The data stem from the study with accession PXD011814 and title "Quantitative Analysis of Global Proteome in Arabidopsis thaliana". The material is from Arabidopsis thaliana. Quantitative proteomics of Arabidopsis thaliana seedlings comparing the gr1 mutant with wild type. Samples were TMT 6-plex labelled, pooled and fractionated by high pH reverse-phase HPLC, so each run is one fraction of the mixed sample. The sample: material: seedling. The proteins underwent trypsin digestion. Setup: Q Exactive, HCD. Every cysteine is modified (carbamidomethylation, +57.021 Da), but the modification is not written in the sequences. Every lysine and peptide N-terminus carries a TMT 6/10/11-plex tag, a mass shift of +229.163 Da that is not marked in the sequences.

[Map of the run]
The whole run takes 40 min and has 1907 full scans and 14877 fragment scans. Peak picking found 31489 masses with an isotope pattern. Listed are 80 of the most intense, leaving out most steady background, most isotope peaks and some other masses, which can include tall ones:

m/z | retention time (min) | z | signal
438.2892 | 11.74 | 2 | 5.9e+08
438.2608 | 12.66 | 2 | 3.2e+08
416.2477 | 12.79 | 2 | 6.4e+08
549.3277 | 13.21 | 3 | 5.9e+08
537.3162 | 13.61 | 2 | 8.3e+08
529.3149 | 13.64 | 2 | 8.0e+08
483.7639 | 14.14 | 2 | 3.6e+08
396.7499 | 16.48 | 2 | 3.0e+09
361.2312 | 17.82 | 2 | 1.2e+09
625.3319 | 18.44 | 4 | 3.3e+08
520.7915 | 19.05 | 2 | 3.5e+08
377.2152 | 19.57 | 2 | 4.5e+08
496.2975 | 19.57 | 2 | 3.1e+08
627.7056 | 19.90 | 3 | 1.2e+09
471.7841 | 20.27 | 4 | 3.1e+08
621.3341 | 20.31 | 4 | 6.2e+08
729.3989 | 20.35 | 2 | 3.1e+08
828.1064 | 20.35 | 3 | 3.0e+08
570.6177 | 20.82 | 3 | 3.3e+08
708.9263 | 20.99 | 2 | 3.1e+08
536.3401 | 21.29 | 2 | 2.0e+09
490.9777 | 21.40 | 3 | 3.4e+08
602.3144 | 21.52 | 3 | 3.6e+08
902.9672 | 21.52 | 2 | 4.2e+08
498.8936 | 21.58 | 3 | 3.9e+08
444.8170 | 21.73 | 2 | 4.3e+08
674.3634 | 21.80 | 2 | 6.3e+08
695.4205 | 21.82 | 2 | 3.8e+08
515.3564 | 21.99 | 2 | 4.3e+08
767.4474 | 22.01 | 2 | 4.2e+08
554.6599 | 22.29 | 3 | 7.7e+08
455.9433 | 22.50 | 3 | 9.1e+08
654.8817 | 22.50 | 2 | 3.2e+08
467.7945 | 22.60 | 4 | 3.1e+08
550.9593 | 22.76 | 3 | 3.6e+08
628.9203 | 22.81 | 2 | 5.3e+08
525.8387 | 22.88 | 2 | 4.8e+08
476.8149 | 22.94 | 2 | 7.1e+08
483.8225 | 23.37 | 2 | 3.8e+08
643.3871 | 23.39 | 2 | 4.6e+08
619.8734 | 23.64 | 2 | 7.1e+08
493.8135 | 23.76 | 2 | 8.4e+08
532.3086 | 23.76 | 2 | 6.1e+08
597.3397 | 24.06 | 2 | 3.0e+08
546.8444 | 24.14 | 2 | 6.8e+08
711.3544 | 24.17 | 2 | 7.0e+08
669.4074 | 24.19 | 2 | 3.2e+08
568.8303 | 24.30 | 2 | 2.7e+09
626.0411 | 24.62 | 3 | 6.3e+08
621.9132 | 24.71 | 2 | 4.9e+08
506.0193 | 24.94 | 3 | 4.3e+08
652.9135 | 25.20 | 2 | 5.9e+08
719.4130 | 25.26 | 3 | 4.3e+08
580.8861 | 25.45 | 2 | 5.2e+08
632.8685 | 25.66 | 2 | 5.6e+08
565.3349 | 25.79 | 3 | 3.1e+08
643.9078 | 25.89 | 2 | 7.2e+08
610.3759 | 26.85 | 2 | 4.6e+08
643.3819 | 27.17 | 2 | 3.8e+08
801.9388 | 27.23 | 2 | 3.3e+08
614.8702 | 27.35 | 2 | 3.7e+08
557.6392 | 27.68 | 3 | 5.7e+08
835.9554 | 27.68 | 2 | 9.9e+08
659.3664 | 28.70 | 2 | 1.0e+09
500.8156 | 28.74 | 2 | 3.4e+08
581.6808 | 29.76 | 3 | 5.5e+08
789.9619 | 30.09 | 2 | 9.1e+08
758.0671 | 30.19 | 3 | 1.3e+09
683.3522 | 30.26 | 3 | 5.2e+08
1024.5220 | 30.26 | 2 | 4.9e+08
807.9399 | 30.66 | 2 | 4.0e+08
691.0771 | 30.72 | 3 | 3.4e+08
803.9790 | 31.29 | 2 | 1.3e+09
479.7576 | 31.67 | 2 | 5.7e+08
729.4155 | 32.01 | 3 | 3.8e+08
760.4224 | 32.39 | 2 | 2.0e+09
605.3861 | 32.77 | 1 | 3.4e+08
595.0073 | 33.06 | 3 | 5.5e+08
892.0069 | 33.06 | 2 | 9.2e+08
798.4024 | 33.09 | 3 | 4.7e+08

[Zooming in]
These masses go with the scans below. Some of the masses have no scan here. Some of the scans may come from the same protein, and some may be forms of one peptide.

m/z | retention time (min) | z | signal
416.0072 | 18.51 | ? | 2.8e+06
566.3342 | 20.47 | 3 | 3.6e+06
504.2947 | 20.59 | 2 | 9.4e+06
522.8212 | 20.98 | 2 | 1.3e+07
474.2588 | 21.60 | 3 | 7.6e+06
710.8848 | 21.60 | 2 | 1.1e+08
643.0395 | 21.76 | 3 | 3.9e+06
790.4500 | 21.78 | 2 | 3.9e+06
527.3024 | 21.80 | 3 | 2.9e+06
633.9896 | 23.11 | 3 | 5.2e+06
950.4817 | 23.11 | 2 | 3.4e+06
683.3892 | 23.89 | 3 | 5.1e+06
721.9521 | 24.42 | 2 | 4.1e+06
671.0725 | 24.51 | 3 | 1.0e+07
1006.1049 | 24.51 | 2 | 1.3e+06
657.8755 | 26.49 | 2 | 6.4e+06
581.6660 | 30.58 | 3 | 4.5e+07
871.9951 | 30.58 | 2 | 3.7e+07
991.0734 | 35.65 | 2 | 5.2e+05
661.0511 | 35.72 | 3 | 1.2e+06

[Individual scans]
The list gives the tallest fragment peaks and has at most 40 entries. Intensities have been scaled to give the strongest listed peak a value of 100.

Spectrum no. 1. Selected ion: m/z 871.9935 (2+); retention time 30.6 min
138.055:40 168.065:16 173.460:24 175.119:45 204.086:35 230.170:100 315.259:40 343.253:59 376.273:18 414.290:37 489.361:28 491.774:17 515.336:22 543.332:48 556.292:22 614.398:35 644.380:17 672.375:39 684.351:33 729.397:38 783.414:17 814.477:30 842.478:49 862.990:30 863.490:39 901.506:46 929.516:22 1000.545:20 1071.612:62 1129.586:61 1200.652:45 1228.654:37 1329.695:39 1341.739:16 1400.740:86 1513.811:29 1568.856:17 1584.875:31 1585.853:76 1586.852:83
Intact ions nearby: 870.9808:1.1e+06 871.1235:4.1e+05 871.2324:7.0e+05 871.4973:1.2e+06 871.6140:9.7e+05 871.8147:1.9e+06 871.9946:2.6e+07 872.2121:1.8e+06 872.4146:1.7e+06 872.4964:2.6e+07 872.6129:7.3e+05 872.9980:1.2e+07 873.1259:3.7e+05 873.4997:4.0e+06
Rank 1: LAEEGISAEVINLR
Probability correct: 0.99
Marked peaks:
138.055 40 none
168.065 16 none
173.460 24 none
175.119 45 y1
204.086 35 none
230.170 100 cleaved tag
315.259 40 a1
343.253 59 b1
376.273 18 none
414.290 37 b2
489.361 28 none
491.774 17 none
515.336 22 none
543.332 48 b3
556.292 22 none
614.398 35 y5
644.380 17 a4
672.375 39 b4
684.351 33 none
729.397 38 b5
783.414 17 none
814.477 30 y7
842.478 49 b6
862.990 30 prec-H2O^2
863.490 39 prec-NH3^2
901.506 46 y8
929.516 22 b7
1000.545 20 b8
1071.612 62 y10
1129.586 61 b9
1200.652 45 y11
1228.654 37 b10
1329.695 39 y12
1341.739 16 b11
1400.740 86 y13
1513.811 29 none
1568.856 17 b13
1584.875 31 none
1585.853 76 none
1586.852 83 none

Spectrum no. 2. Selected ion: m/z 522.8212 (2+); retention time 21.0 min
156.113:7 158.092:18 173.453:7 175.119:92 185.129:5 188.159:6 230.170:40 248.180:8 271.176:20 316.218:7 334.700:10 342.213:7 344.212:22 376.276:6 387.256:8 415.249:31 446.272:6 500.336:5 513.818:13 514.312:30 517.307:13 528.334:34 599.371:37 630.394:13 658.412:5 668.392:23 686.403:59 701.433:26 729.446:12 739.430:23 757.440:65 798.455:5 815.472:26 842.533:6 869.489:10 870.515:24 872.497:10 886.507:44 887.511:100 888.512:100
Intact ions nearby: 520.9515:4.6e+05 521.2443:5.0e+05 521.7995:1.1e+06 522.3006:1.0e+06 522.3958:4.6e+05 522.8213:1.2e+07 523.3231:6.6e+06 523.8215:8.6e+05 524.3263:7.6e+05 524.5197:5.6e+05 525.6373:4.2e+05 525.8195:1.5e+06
Rank 1: NALASALR
Probability correct: 0.99
Marked peaks:
156.113 7 none
158.092 18 y1-NH3
173.453 7 none
175.119 92 y1
185.129 5 int AL
188.159 6 none
230.170 40 cleaved tag
248.180 8 none
271.176 20 y2-NH3
316.218 7 a1
334.700 10 none
342.213 7 y3-NH3
344.212 22 b1
376.276 6 none
387.256 8 a2
415.249 31 b2
446.272 6 y4
500.336 5 a3
513.818 13 prec-H2O^2
514.312 30 prec-NH3^2
517.307 13 y5
528.334 34 b3
599.371 37 b4
630.394 13 y6
658.412 5 a5
668.392 23 b5-H2O
686.403 59 b5
701.433 26 y7
729.446 12 a6
739.430 23 b6-H2O
757.440 65 b6
798.455 5 none
815.472 26 none
842.533 6 none
869.489 10 none
870.515 24 none
872.497 10 none
886.507 44 none
887.511 100 none
888.512 100 none

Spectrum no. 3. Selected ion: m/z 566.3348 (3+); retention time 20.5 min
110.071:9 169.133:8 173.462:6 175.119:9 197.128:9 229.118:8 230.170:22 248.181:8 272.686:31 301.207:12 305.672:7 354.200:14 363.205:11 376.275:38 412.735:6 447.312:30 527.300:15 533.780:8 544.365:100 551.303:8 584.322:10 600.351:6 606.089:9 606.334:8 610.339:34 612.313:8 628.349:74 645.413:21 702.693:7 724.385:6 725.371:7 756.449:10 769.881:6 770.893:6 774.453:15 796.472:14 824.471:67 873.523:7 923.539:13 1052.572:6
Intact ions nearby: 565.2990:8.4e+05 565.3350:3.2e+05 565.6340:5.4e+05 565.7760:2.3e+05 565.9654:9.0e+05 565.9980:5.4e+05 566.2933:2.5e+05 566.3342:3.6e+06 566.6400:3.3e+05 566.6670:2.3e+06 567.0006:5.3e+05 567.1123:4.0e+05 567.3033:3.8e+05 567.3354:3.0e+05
Rank 1: APETPVVETPAK
Probability correct: 0.99
Marked peaks:
110.071 9 none
169.133 8 int PV-CO
173.462 6 none
175.119 9 none
197.128 9 int PV
229.118 8 int VE
230.170 22 cleaved tag
248.181 8 none
272.686 31 y3^2
301.207 12 b1
305.672 7 none
354.200 14 none
363.205 11 none
376.275 38 y1
412.735 6 none
447.312 30 y2
527.300 15 b3
533.780 8 none
544.365 100 y3
551.303 8 none
584.322 10 none
600.351 6 a4
606.089 9 none
606.334 8 none
610.339 34 b4-H2O
612.313 8 none
628.349 74 b4
645.413 21 y4
702.693 7 none
724.385 6 none
725.371 7 none
756.449 10 y5-H2O
769.881 6 none
770.893 6 none
774.453 15 y5
796.472 14 a6
824.471 67 b6
873.523 7 y6
923.539 13 b7
1052.572 6 b8

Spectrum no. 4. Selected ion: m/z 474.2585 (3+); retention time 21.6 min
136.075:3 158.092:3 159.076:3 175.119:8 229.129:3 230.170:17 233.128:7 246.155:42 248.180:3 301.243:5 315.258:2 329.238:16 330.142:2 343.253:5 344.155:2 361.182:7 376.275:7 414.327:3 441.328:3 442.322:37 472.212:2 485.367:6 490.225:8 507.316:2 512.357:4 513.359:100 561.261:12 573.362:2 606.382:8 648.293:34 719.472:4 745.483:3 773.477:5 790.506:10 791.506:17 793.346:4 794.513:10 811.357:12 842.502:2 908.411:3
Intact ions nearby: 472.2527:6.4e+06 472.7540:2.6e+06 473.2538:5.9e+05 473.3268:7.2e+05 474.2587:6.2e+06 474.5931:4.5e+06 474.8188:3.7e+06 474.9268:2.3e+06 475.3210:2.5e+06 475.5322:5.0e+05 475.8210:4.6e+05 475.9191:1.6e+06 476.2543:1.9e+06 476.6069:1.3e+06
Rank 1: VLAPYSAEDAR
Probability correct: 0.99
Marked peaks:
136.075 3 immonium Y
158.092 3 y1-NH3
159.076 3 int SA
175.119 8 y1
229.129 3 y2-NH3
230.170 17 cleaved tag
233.128 7 none
246.155 42 y2
248.180 3 none
301.243 5 a1
315.258 2 none
329.238 16 b1
330.142 2 none
343.253 5 none
344.155 2 y3-NH3
361.182 7 y3
376.275 7 none
414.327 3 a2
441.328 3 none
442.322 37 b2
472.212 2 y4-H2O
485.367 6 a3
490.225 8 y4
507.316 2 none
512.357 4 none
513.359 100 b3
561.261 12 y5
573.362 2 none
606.382 8 none
648.293 34 y6
719.472 4 none
745.483 3 a5
773.477 5 b5
790.506 10 none
791.506 17 none
793.346 4 y7-H2O
794.513 10 none
811.357 12 y7
842.502 2 b6-H2O
908.411 3 y8

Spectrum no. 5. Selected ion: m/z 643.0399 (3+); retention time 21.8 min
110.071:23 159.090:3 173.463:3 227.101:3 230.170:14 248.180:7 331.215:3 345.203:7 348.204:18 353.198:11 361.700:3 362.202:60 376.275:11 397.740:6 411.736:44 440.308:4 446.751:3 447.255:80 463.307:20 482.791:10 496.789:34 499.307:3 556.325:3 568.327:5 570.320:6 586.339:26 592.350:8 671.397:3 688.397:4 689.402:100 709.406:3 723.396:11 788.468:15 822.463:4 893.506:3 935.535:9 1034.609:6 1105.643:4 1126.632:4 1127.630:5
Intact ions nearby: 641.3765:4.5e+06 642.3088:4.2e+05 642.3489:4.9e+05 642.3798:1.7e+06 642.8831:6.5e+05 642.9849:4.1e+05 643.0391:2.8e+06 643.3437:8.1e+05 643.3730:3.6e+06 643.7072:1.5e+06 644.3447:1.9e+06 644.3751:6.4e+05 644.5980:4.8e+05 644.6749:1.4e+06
Rank 1: TPASHVAVFVPESK
Probability correct: 0.99
Marked peaks:
110.071 23 immonium H
159.090 3 none
173.463 3 none
227.101 3 int PE
230.170 14 cleaved tag
248.180 7 none
331.215 3 b1
345.203 7 y4^2
348.204 18 none
353.198 11 b5-H2O^2
361.700 3 none
362.202 60 b5^2
376.275 11 y1
397.740 6 none
411.736 44 b6^2
440.308 4 none
446.751 3 none
447.255 80 b7^2
463.307 20 y2
482.791 10 none
496.789 34 b8^2
499.307 3 b3
556.325 3 none
568.327 5 b4-H2O
570.320 6 b9^2
586.339 26 b4
592.350 8 y3
671.397 3 none
688.397 4 none
689.402 100 y4
709.406 3 none
723.396 11 b5
788.468 15 y5
822.463 4 b6
893.506 3 b7
935.535 9 y6
1034.609 6 y7
1105.643 4 y8
1126.632 4 none
1127.630 5 none

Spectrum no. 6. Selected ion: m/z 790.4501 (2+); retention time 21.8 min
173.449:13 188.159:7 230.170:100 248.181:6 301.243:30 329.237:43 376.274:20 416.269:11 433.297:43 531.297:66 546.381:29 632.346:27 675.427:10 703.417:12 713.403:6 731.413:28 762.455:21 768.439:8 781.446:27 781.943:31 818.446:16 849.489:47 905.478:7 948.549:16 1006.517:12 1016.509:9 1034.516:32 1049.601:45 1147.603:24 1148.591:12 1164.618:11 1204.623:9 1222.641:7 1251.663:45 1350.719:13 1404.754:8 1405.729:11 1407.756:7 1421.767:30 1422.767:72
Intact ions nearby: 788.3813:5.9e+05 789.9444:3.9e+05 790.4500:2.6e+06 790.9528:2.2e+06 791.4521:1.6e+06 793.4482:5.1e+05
Rank 1: VSDTVSSEIGK
Probability correct: 0.99
Marked peaks:
173.449 13 none
188.159 7 none
230.170 100 cleaved tag
248.181 6 none
301.243 30 a1
329.237 43 b1
376.274 20 y1
416.269 11 b2
433.297 43 y2
531.297 66 b3
546.381 29 y3
632.346 27 b4
675.427 10 y4
703.417 12 a5
713.403 6 b5-H2O
731.413 28 b5
762.455 21 y5
768.439 8 none
781.446 27 prec-H2O^2
781.943 31 prec-NH3^2
818.446 16 b6
849.489 47 y6
905.478 7 b7
948.549 16 y7
1006.517 12 none
1016.509 9 b8-H2O
1034.516 32 b8
1049.601 45 y8
1147.603 24 b9
1148.591 12 none
1164.618 11 y9
1204.623 9 b10
1222.641 7 none
1251.663 45 y10
1350.719 13 none
1404.754 8 none
1405.729 11 none
1407.756 7 none
1421.767 30 none
1422.767 72 none

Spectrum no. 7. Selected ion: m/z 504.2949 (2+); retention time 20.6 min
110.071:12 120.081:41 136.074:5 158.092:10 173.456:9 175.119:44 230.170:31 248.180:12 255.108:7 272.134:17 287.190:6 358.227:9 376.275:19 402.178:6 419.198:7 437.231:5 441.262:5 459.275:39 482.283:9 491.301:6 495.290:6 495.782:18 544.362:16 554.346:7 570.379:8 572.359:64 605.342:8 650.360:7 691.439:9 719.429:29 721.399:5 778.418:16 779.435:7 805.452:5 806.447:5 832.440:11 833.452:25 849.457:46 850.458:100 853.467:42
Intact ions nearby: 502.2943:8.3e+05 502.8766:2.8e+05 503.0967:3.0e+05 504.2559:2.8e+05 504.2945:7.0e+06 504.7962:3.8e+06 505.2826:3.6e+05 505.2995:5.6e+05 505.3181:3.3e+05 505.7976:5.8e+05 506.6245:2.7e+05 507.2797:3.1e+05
Rank 1: GATLFNR
Probability correct: 0.99
Marked peaks:
110.071 12 none
120.081 41 immonium F
136.074 5 none
158.092 10 y1-NH3
173.456 9 none
175.119 44 y1
230.170 31 cleaved tag
248.180 12 none
255.108 7 none
272.134 17 y2-NH3
287.190 6 b1
358.227 9 b2
376.275 19 none
402.178 6 none
419.198 7 y3-NH3
437.231 5 none
441.262 5 b3-H2O
459.275 39 b3
482.283 9 none
491.301 6 none
495.290 6 prec-H2O^2
495.782 18 prec-NH3^2
544.362 16 a4
554.346 7 b4-H2O
570.379 8 none
572.359 64 b4
605.342 8 none
650.360 7 y5
691.439 9 none
719.429 29 b5
721.399 5 y6
778.418 16 none
779.435 7 none
805.452 5 none
806.447 5 none
832.440 11 none
833.452 25 none
849.457 46 none
850.458 100 none
853.467 42 none

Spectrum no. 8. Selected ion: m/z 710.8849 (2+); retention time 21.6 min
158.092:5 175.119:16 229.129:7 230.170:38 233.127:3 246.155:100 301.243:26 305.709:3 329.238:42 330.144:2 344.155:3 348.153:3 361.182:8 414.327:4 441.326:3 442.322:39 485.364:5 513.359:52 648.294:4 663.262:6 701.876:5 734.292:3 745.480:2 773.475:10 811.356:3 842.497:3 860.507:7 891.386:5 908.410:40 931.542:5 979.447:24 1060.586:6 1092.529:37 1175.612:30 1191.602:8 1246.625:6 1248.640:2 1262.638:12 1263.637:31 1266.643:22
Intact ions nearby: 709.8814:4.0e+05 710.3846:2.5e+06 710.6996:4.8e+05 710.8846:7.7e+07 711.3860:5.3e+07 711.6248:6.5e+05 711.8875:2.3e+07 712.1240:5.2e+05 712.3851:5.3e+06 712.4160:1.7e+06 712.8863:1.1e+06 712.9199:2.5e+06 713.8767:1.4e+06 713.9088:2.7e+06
Same neutral mass as scan 4, in a different charge state and at about the same time. Shared peaks include that scan's b3, b5, y1, y2, y3, y6, y7 and y8.
Rank 1: VLAPYSAEDAR
Probability correct: 0.99
Marked peaks:
158.092 5 y1-NH3
175.119 16 y1
229.129 7 y2-NH3
230.170 38 cleaved tag
233.127 3 none
246.155 100 y2
301.243 26 a1
305.709 3 none
329.238 42 b1
330.144 2 int PYS-H2O
344.155 3 y3-NH3
348.153 3 int PYS
361.182 8 y3
414.327 4 a2
441.326 3 none
442.322 39 b2
485.364 5 a3
513.359 52 b3
648.294 4 y6
663.262 6 int PYSAED
701.876 5 prec-H2O^2
734.292 3 none
745.480 2 a5
773.475 10 b5
811.356 3 y7
842.497 3 b6-H2O
860.507 7 b6
891.386 5 y8-NH3
908.410 40 y8
931.542 5 b7
979.447 24 y9
1060.586 6 b8
1092.529 37 y10
1175.612 30 b9
1191.602 8 none
1246.625 6 none
1248.640 2 none
1262.638 12 none
1263.637 31 none
1266.643 22 none

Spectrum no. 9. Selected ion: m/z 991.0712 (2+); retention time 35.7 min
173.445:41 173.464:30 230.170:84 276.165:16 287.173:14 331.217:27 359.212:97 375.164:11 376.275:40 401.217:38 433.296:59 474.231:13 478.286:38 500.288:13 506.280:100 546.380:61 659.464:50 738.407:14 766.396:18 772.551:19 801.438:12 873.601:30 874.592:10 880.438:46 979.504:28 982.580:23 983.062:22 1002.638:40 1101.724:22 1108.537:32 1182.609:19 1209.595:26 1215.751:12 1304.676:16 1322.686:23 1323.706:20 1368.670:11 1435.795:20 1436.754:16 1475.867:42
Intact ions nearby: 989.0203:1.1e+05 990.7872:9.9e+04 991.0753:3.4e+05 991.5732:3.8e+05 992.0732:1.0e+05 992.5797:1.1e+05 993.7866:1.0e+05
Rank 1: EFPYNVETIILGK
Probability correct: 0.99
Marked peaks:
173.445 41 none
173.464 30 none
230.170 84 cleaved tag
276.165 16 none
287.173 14 none
331.217 27 a1
359.212 97 b1
375.164 11 int PYN
376.275 40 y1
401.217 38 none
433.296 59 y2
474.231 13 int PYNV
478.286 38 a2
500.288 13 none
506.280 100 b2
546.380 61 y3
659.464 50 y4
738.407 14 none
766.396 18 b4
772.551 19 y5
801.438 12 none
873.601 30 y6
874.592 10 none
880.438 46 b5
979.504 28 b6
982.580 23 none
983.062 22 none
1002.638 40 y7
1101.724 22 none
1108.537 32 b7
1182.609 19 none
1209.595 26 b8
1215.751 12 y9
1304.676 16 b9-H2O
1322.686 23 b9
1323.706 20 none
1368.670 11 none
1435.795 20 none
1436.754 16 none
1475.867 42 y11

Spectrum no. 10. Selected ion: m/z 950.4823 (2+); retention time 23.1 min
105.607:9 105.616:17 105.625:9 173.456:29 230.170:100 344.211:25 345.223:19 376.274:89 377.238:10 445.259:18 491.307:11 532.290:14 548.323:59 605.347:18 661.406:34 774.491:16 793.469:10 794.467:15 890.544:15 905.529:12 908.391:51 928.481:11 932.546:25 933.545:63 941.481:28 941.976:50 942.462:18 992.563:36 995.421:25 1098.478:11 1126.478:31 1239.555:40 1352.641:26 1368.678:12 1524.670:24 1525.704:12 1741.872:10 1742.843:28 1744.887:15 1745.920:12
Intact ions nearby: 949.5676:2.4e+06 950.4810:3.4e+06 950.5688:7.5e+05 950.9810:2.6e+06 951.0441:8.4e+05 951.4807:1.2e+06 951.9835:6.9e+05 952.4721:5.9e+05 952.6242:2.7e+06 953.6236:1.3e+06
Rank 1: NTSTCDSMLIGDK
Probability correct: 0.99
Marked peaks:
105.607 9 none
105.616 17 none
105.625 9 none
173.456 29 none
230.170 100 cleaved tag
344.211 25 b1
345.223 19 none
376.274 89 y1
377.238 10 none
445.259 18 b2
491.307 11 y2
532.290 14 b3
548.323 59 y3
605.347 18 none
661.406 34 y4
774.491 16 y5
793.469 10 none
794.467 15 none
890.544 15 none
905.529 12 y6
908.391 51 b6
928.481 11 none
932.546 25 none
933.545 63 none
941.481 28 prec-H2O^2
941.976 50 prec-NH3^2
942.462 18 none
992.563 36 y7
995.421 25 b7
1098.478 11 a8
1126.478 31 b8
1239.555 40 b9
1352.641 26 b10
1368.678 12 y10
1524.670 24 b12
1525.704 12 none
1741.872 10 none
1742.843 28 none
1744.887 15 none
1745.920 12 none

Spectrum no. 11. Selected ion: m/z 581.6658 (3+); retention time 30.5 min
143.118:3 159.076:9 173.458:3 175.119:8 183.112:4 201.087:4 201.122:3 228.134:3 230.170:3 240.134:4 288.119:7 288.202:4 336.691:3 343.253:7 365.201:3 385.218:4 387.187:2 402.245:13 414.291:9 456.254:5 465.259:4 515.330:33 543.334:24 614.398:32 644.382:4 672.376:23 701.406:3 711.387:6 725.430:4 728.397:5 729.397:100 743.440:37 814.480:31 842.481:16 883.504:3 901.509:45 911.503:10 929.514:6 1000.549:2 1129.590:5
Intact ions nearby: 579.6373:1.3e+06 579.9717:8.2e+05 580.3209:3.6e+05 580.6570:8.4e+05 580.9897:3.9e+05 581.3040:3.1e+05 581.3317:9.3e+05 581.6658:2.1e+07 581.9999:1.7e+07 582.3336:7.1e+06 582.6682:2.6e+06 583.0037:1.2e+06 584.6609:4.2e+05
The same neutral mass as scan 1, at another charge and at about the same time. Recurring here: that scan's b6, b7, b8, b9, y1, y5, y7 and y8.
Rank 1: LAEEGISAEVINLR
Probability correct: 0.99
Marked peaks:
143.118 3 none
159.076 9 int SA
173.458 3 none
175.119 8 y1
183.112 4 int IS-H2O
201.087 4 int AE
201.122 3 int IS
228.134 3 int IN
230.170 3 cleaved tag
240.134 4 none
288.119 7 int SAE
288.202 4 y2
336.691 3 none
343.253 7 b1
365.201 3 none
385.218 4 y3-NH3
387.187 2 int EGIS
402.245 13 y3
414.291 9 b2
456.254 5 none
465.259 4 none
515.330 33 y4
543.334 24 b3
614.398 32 y5
644.382 4 a4
672.376 23 b4
701.406 3 a5
711.387 6 b5-H2O
725.430 4 y6-H2O
728.397 5 none
729.397 100 b5
743.440 37 y6
814.480 31 y7
842.481 16 b6
883.504 3 y8-H2O
901.509 45 y8
911.503 10 b7-H2O
929.514 6 b7
1000.549 2 b8
1129.590 5 b9

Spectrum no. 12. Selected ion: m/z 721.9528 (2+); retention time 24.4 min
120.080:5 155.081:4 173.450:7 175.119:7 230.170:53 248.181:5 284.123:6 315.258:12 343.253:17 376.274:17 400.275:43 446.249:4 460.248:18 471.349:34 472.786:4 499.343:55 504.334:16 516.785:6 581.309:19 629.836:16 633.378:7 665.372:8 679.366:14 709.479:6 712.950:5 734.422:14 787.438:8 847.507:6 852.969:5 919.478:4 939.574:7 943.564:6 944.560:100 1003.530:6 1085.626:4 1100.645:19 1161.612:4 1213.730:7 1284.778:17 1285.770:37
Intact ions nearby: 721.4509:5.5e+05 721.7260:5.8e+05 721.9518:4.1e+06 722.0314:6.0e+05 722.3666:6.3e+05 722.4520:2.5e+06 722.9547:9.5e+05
Rank 1: LGVPLTEQK
Probability correct: 0.99
Marked peaks:
120.080 5 none
155.081 4 none
173.450 7 none
175.119 7 none
230.170 53 cleaved tag
248.181 5 none
284.123 6 none
315.258 12 a1
343.253 17 b1
376.274 17 y1
400.275 43 b2
446.249 4 none
460.248 18 none
471.349 34 a3
472.786 4 y6^2
499.343 55 b3
504.334 16 y2
516.785 6 none
581.309 19 none
629.836 16 none
633.378 7 y3
665.372 8 none
679.366 14 none
709.479 6 b5
712.950 5 prec-H2O^2
734.422 14 y4
787.438 8 none
847.507 6 y5
852.969 5 none
919.478 4 none
939.574 7 b7
943.564 6 none
944.560 100 y6
1003.530 6 none
1085.626 4 none
1100.645 19 y8
1161.612 4 none
1213.730 7 none
1284.778 17 none
1285.770 37 none

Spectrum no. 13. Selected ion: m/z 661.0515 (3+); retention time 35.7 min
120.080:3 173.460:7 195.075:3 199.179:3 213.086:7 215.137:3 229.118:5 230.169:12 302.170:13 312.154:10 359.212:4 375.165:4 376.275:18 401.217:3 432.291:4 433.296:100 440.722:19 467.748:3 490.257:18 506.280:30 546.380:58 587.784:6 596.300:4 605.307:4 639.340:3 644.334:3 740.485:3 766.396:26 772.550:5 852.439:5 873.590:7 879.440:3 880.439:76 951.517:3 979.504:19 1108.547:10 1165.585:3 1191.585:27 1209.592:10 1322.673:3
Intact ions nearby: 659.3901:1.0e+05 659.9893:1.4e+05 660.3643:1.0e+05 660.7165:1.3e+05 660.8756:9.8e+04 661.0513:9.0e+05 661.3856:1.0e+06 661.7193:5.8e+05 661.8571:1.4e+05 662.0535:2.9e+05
Same neutral mass as scan 9, in a different charge state and at about the same time. Recurring here: scan 9's b7, b8, b9, y1, y2, y3, y5 and y6.
Rank 1: EFPYNVETIILGK
Probability correct: 0.99
Marked peaks:
120.080 3 immonium F
173.460 7 none
195.075 3 none
199.179 3 none
213.086 7 none
215.137 3 int TI
229.118 5 int VE
230.169 12 cleaved tag
302.170 13 none
312.154 10 none
359.212 4 b1
375.165 4 int PYN
376.275 18 y1
401.217 3 none
432.291 4 none
433.296 100 y2
440.722 19 none
467.748 3 none
490.257 18 none
506.280 30 b2
546.380 58 y3
587.784 6 none
596.300 4 none
605.307 4 none
639.340 3 none
644.334 3 none
740.485 3 none
766.396 26 b4
772.550 5 y5
852.439 5 a5
873.590 7 y6
879.440 3 none
880.439 76 b5
951.517 3 a6
979.504 19 b6
1108.547 10 b7
1165.585 3 none
1191.585 27 b8-H2O
1209.592 10 b8
1322.673 3 b9

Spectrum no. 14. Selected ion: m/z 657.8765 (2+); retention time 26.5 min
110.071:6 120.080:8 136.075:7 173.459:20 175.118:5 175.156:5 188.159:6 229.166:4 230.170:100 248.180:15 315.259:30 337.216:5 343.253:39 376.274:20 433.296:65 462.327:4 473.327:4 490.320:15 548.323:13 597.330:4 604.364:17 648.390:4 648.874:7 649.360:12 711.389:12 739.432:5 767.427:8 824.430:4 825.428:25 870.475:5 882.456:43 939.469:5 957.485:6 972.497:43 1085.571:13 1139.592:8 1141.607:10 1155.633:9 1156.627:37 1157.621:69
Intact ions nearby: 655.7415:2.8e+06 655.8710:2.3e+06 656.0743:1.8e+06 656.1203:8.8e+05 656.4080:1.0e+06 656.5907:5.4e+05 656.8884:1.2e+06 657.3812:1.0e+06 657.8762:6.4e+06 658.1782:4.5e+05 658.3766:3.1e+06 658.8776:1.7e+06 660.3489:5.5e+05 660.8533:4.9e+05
Rank 1: IFNYDGK
Probability correct: 0.99
Marked peaks:
110.071 6 none
120.080 8 immonium F
136.075 7 immonium Y
173.459 20 none
175.118 5 none
175.156 5 none
188.159 6 none
229.166 4 none
230.170 100 cleaved tag
248.180 15 none
315.259 30 a1
337.216 5 none
343.253 39 b1
376.274 20 y1
433.296 65 y2
462.327 4 a2
473.327 4 none
490.320 15 b2
548.323 13 y3
597.330 4 none
604.364 17 b3
648.390 4 none
648.874 7 prec-H2O^2
649.360 12 prec-NH3^2
711.389 12 y4
739.432 5 a4
767.427 8 b4
824.430 4 none
825.428 25 y5
870.475 5 none
882.456 43 b5
939.469 5 b6
957.485 6 none
972.497 43 y6
1085.571 13 none
1139.592 8 none
1141.607 10 none
1155.633 9 none
1156.627 37 none
1157.621 69 none

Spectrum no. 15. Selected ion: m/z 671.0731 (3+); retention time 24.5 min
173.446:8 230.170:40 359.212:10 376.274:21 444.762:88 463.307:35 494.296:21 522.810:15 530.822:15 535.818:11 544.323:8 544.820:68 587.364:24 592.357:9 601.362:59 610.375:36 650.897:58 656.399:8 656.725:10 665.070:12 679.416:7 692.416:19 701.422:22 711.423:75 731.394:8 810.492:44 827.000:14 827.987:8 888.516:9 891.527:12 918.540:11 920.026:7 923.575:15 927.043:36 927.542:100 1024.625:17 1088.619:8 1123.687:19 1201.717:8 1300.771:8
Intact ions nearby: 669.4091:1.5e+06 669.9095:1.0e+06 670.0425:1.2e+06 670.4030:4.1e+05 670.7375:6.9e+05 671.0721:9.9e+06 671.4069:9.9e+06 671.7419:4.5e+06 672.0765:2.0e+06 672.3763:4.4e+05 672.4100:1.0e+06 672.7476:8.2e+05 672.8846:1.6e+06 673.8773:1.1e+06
Rank 1: EGKDVTIVTFSK
Probability correct: 0.99
Marked peaks:
173.446 8 none
230.170 40 cleaved tag
359.212 10 b1
376.274 21 y1
444.762 88 b4^2
463.307 35 y2
494.296 21 b5^2
522.810 15 none
530.822 15 none
535.818 11 b6-H2O^2
544.323 8 none
544.820 68 b6^2
587.364 24 none
592.357 9 none
601.362 59 b7^2
610.375 36 y3
650.897 58 b8^2
656.399 8 none
656.725 10 none
665.070 12 prec-H2O^3
679.416 7 none
692.416 19 b9-H2O^2
701.422 22 b9^2
711.423 75 y4
731.394 8 none
810.492 44 y5
827.000 14 y11^2
827.987 8 none
888.516 9 b4
891.527 12 none
918.540 11 none
920.026 7 none
923.575 15 y6
927.043 36 none
927.542 100 none
1024.625 17 y7
1088.619 8 none
1123.687 19 y8
1201.717 8 b7
1300.771 8 none

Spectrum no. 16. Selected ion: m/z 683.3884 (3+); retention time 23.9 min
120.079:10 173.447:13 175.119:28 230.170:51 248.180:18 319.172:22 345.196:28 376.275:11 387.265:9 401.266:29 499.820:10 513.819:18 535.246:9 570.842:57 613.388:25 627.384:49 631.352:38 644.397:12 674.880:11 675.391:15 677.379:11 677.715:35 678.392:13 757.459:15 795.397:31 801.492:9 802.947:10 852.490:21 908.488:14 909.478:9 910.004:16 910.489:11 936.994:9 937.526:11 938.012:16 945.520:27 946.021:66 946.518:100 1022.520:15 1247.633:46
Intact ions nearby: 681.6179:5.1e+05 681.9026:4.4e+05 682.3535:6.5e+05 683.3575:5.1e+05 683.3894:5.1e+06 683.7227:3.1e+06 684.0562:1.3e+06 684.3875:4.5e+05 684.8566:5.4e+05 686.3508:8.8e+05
Rank 1: DVKPQNIIFSEGSR
Probability correct: 0.99
Marked peaks:
120.079 10 immonium F
173.447 13 none
175.119 28 y1
230.170 51 cleaved tag
248.180 18 none
319.172 22 y3
345.196 28 b1
376.275 11 none
387.265 9 none
401.266 29 b3^2
499.820 10 none
513.819 18 b5^2
535.246 9 y5
570.842 57 b6^2
613.388 25 none
627.384 49 b7^2
631.352 38 none
644.397 12 none
674.880 11 none
675.391 15 none
677.379 11 prec-H2O^3
677.715 35 prec-NH3^3
678.392 13 none
757.459 15 b9^2
795.397 31 y7
801.492 9 none
802.947 10 y12^2
852.490 21 y13^2
908.488 14 y8
909.478 9 none
910.004 16 none
910.489 11 none
936.994 9 none
937.526 11 b13^2
938.012 16 none
945.520 27 none
946.021 66 none
946.518 100 none
1022.520 15 y9
1247.633 46 y11

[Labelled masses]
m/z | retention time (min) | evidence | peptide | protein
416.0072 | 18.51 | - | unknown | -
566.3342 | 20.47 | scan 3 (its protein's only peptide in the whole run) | APETPVVETPAK | PCAP2 (rests on one peptide)
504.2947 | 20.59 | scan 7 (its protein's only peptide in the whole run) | GATLFNR | PETJ (rests on one peptide)
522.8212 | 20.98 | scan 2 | NALASALR | STN7
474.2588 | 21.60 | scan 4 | VLAPYSAEDAR | PDH2
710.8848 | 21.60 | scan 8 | VLAPYSAEDAR | PDH2
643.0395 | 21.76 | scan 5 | TPASHVAVFVPESK | Eukaryotic translation initiation factor 2A (Q9CAT3)
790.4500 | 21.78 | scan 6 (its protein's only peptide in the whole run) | VSDTVSSEIGK | VTE6 (rests on one peptide)
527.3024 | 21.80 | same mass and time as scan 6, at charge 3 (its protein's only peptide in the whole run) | VSDTVSSEIGK | VTE6 (rests on one peptide)
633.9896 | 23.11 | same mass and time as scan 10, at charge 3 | NTSTCDSMLIGDK | ABCI8
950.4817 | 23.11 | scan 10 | NTSTCDSMLIGDK | ABCI8
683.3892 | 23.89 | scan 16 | DVKPQNIIFSEGSR | STN7
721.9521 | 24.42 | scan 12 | LGVPLTEQK | ABCI8
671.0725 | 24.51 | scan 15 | EGKDVTIVTFSK | PDH2
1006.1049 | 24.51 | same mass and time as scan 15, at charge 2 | EGKDVTIVTFSK | PDH2
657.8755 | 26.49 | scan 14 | IFNYDGK | Eukaryotic translation initiation factor 2A (Q9CAT3)
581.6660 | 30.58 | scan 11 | LAEEGISAEVINLR | PDH2
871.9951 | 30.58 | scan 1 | LAEEGISAEVINLR | PDH2
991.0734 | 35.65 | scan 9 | EFPYNVETIILGK | STN7
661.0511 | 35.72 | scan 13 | EFPYNVETIILGK | STN7

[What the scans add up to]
- Scans 1, 4, 8, 11 and 15: 3 peptides of Pyruvate dehydrogenase E1 component subunit beta-1, mitochondrial (PDH2, Q38799). These scans cover residues 177-187, 236-247 and 259-272 of its 363 residues.
- Scans 2, 9, 13 and 16: 3 peptides of Serine/threonine-protein kinase STN7, chloroplastic (STN7, Q9S713). These scans cover residues 229-241, 279-292 and 522-529 of its 562 residues.
- Scans 5 and 14: 2 peptides of Eukaryotic translation initiation factor 2A (At1g73180, Q9CAT3). These scans cover residues 178-191 and 388-394 of its 513 residues.
- Scans 10 and 12: 2 peptides of Iron-sulfur cluster assembly SufBD family protein ABCI8, chloroplastic (ABCI8, Q9ZS97). These scans cover residues 188-196 and 463-475 of its 557 residues.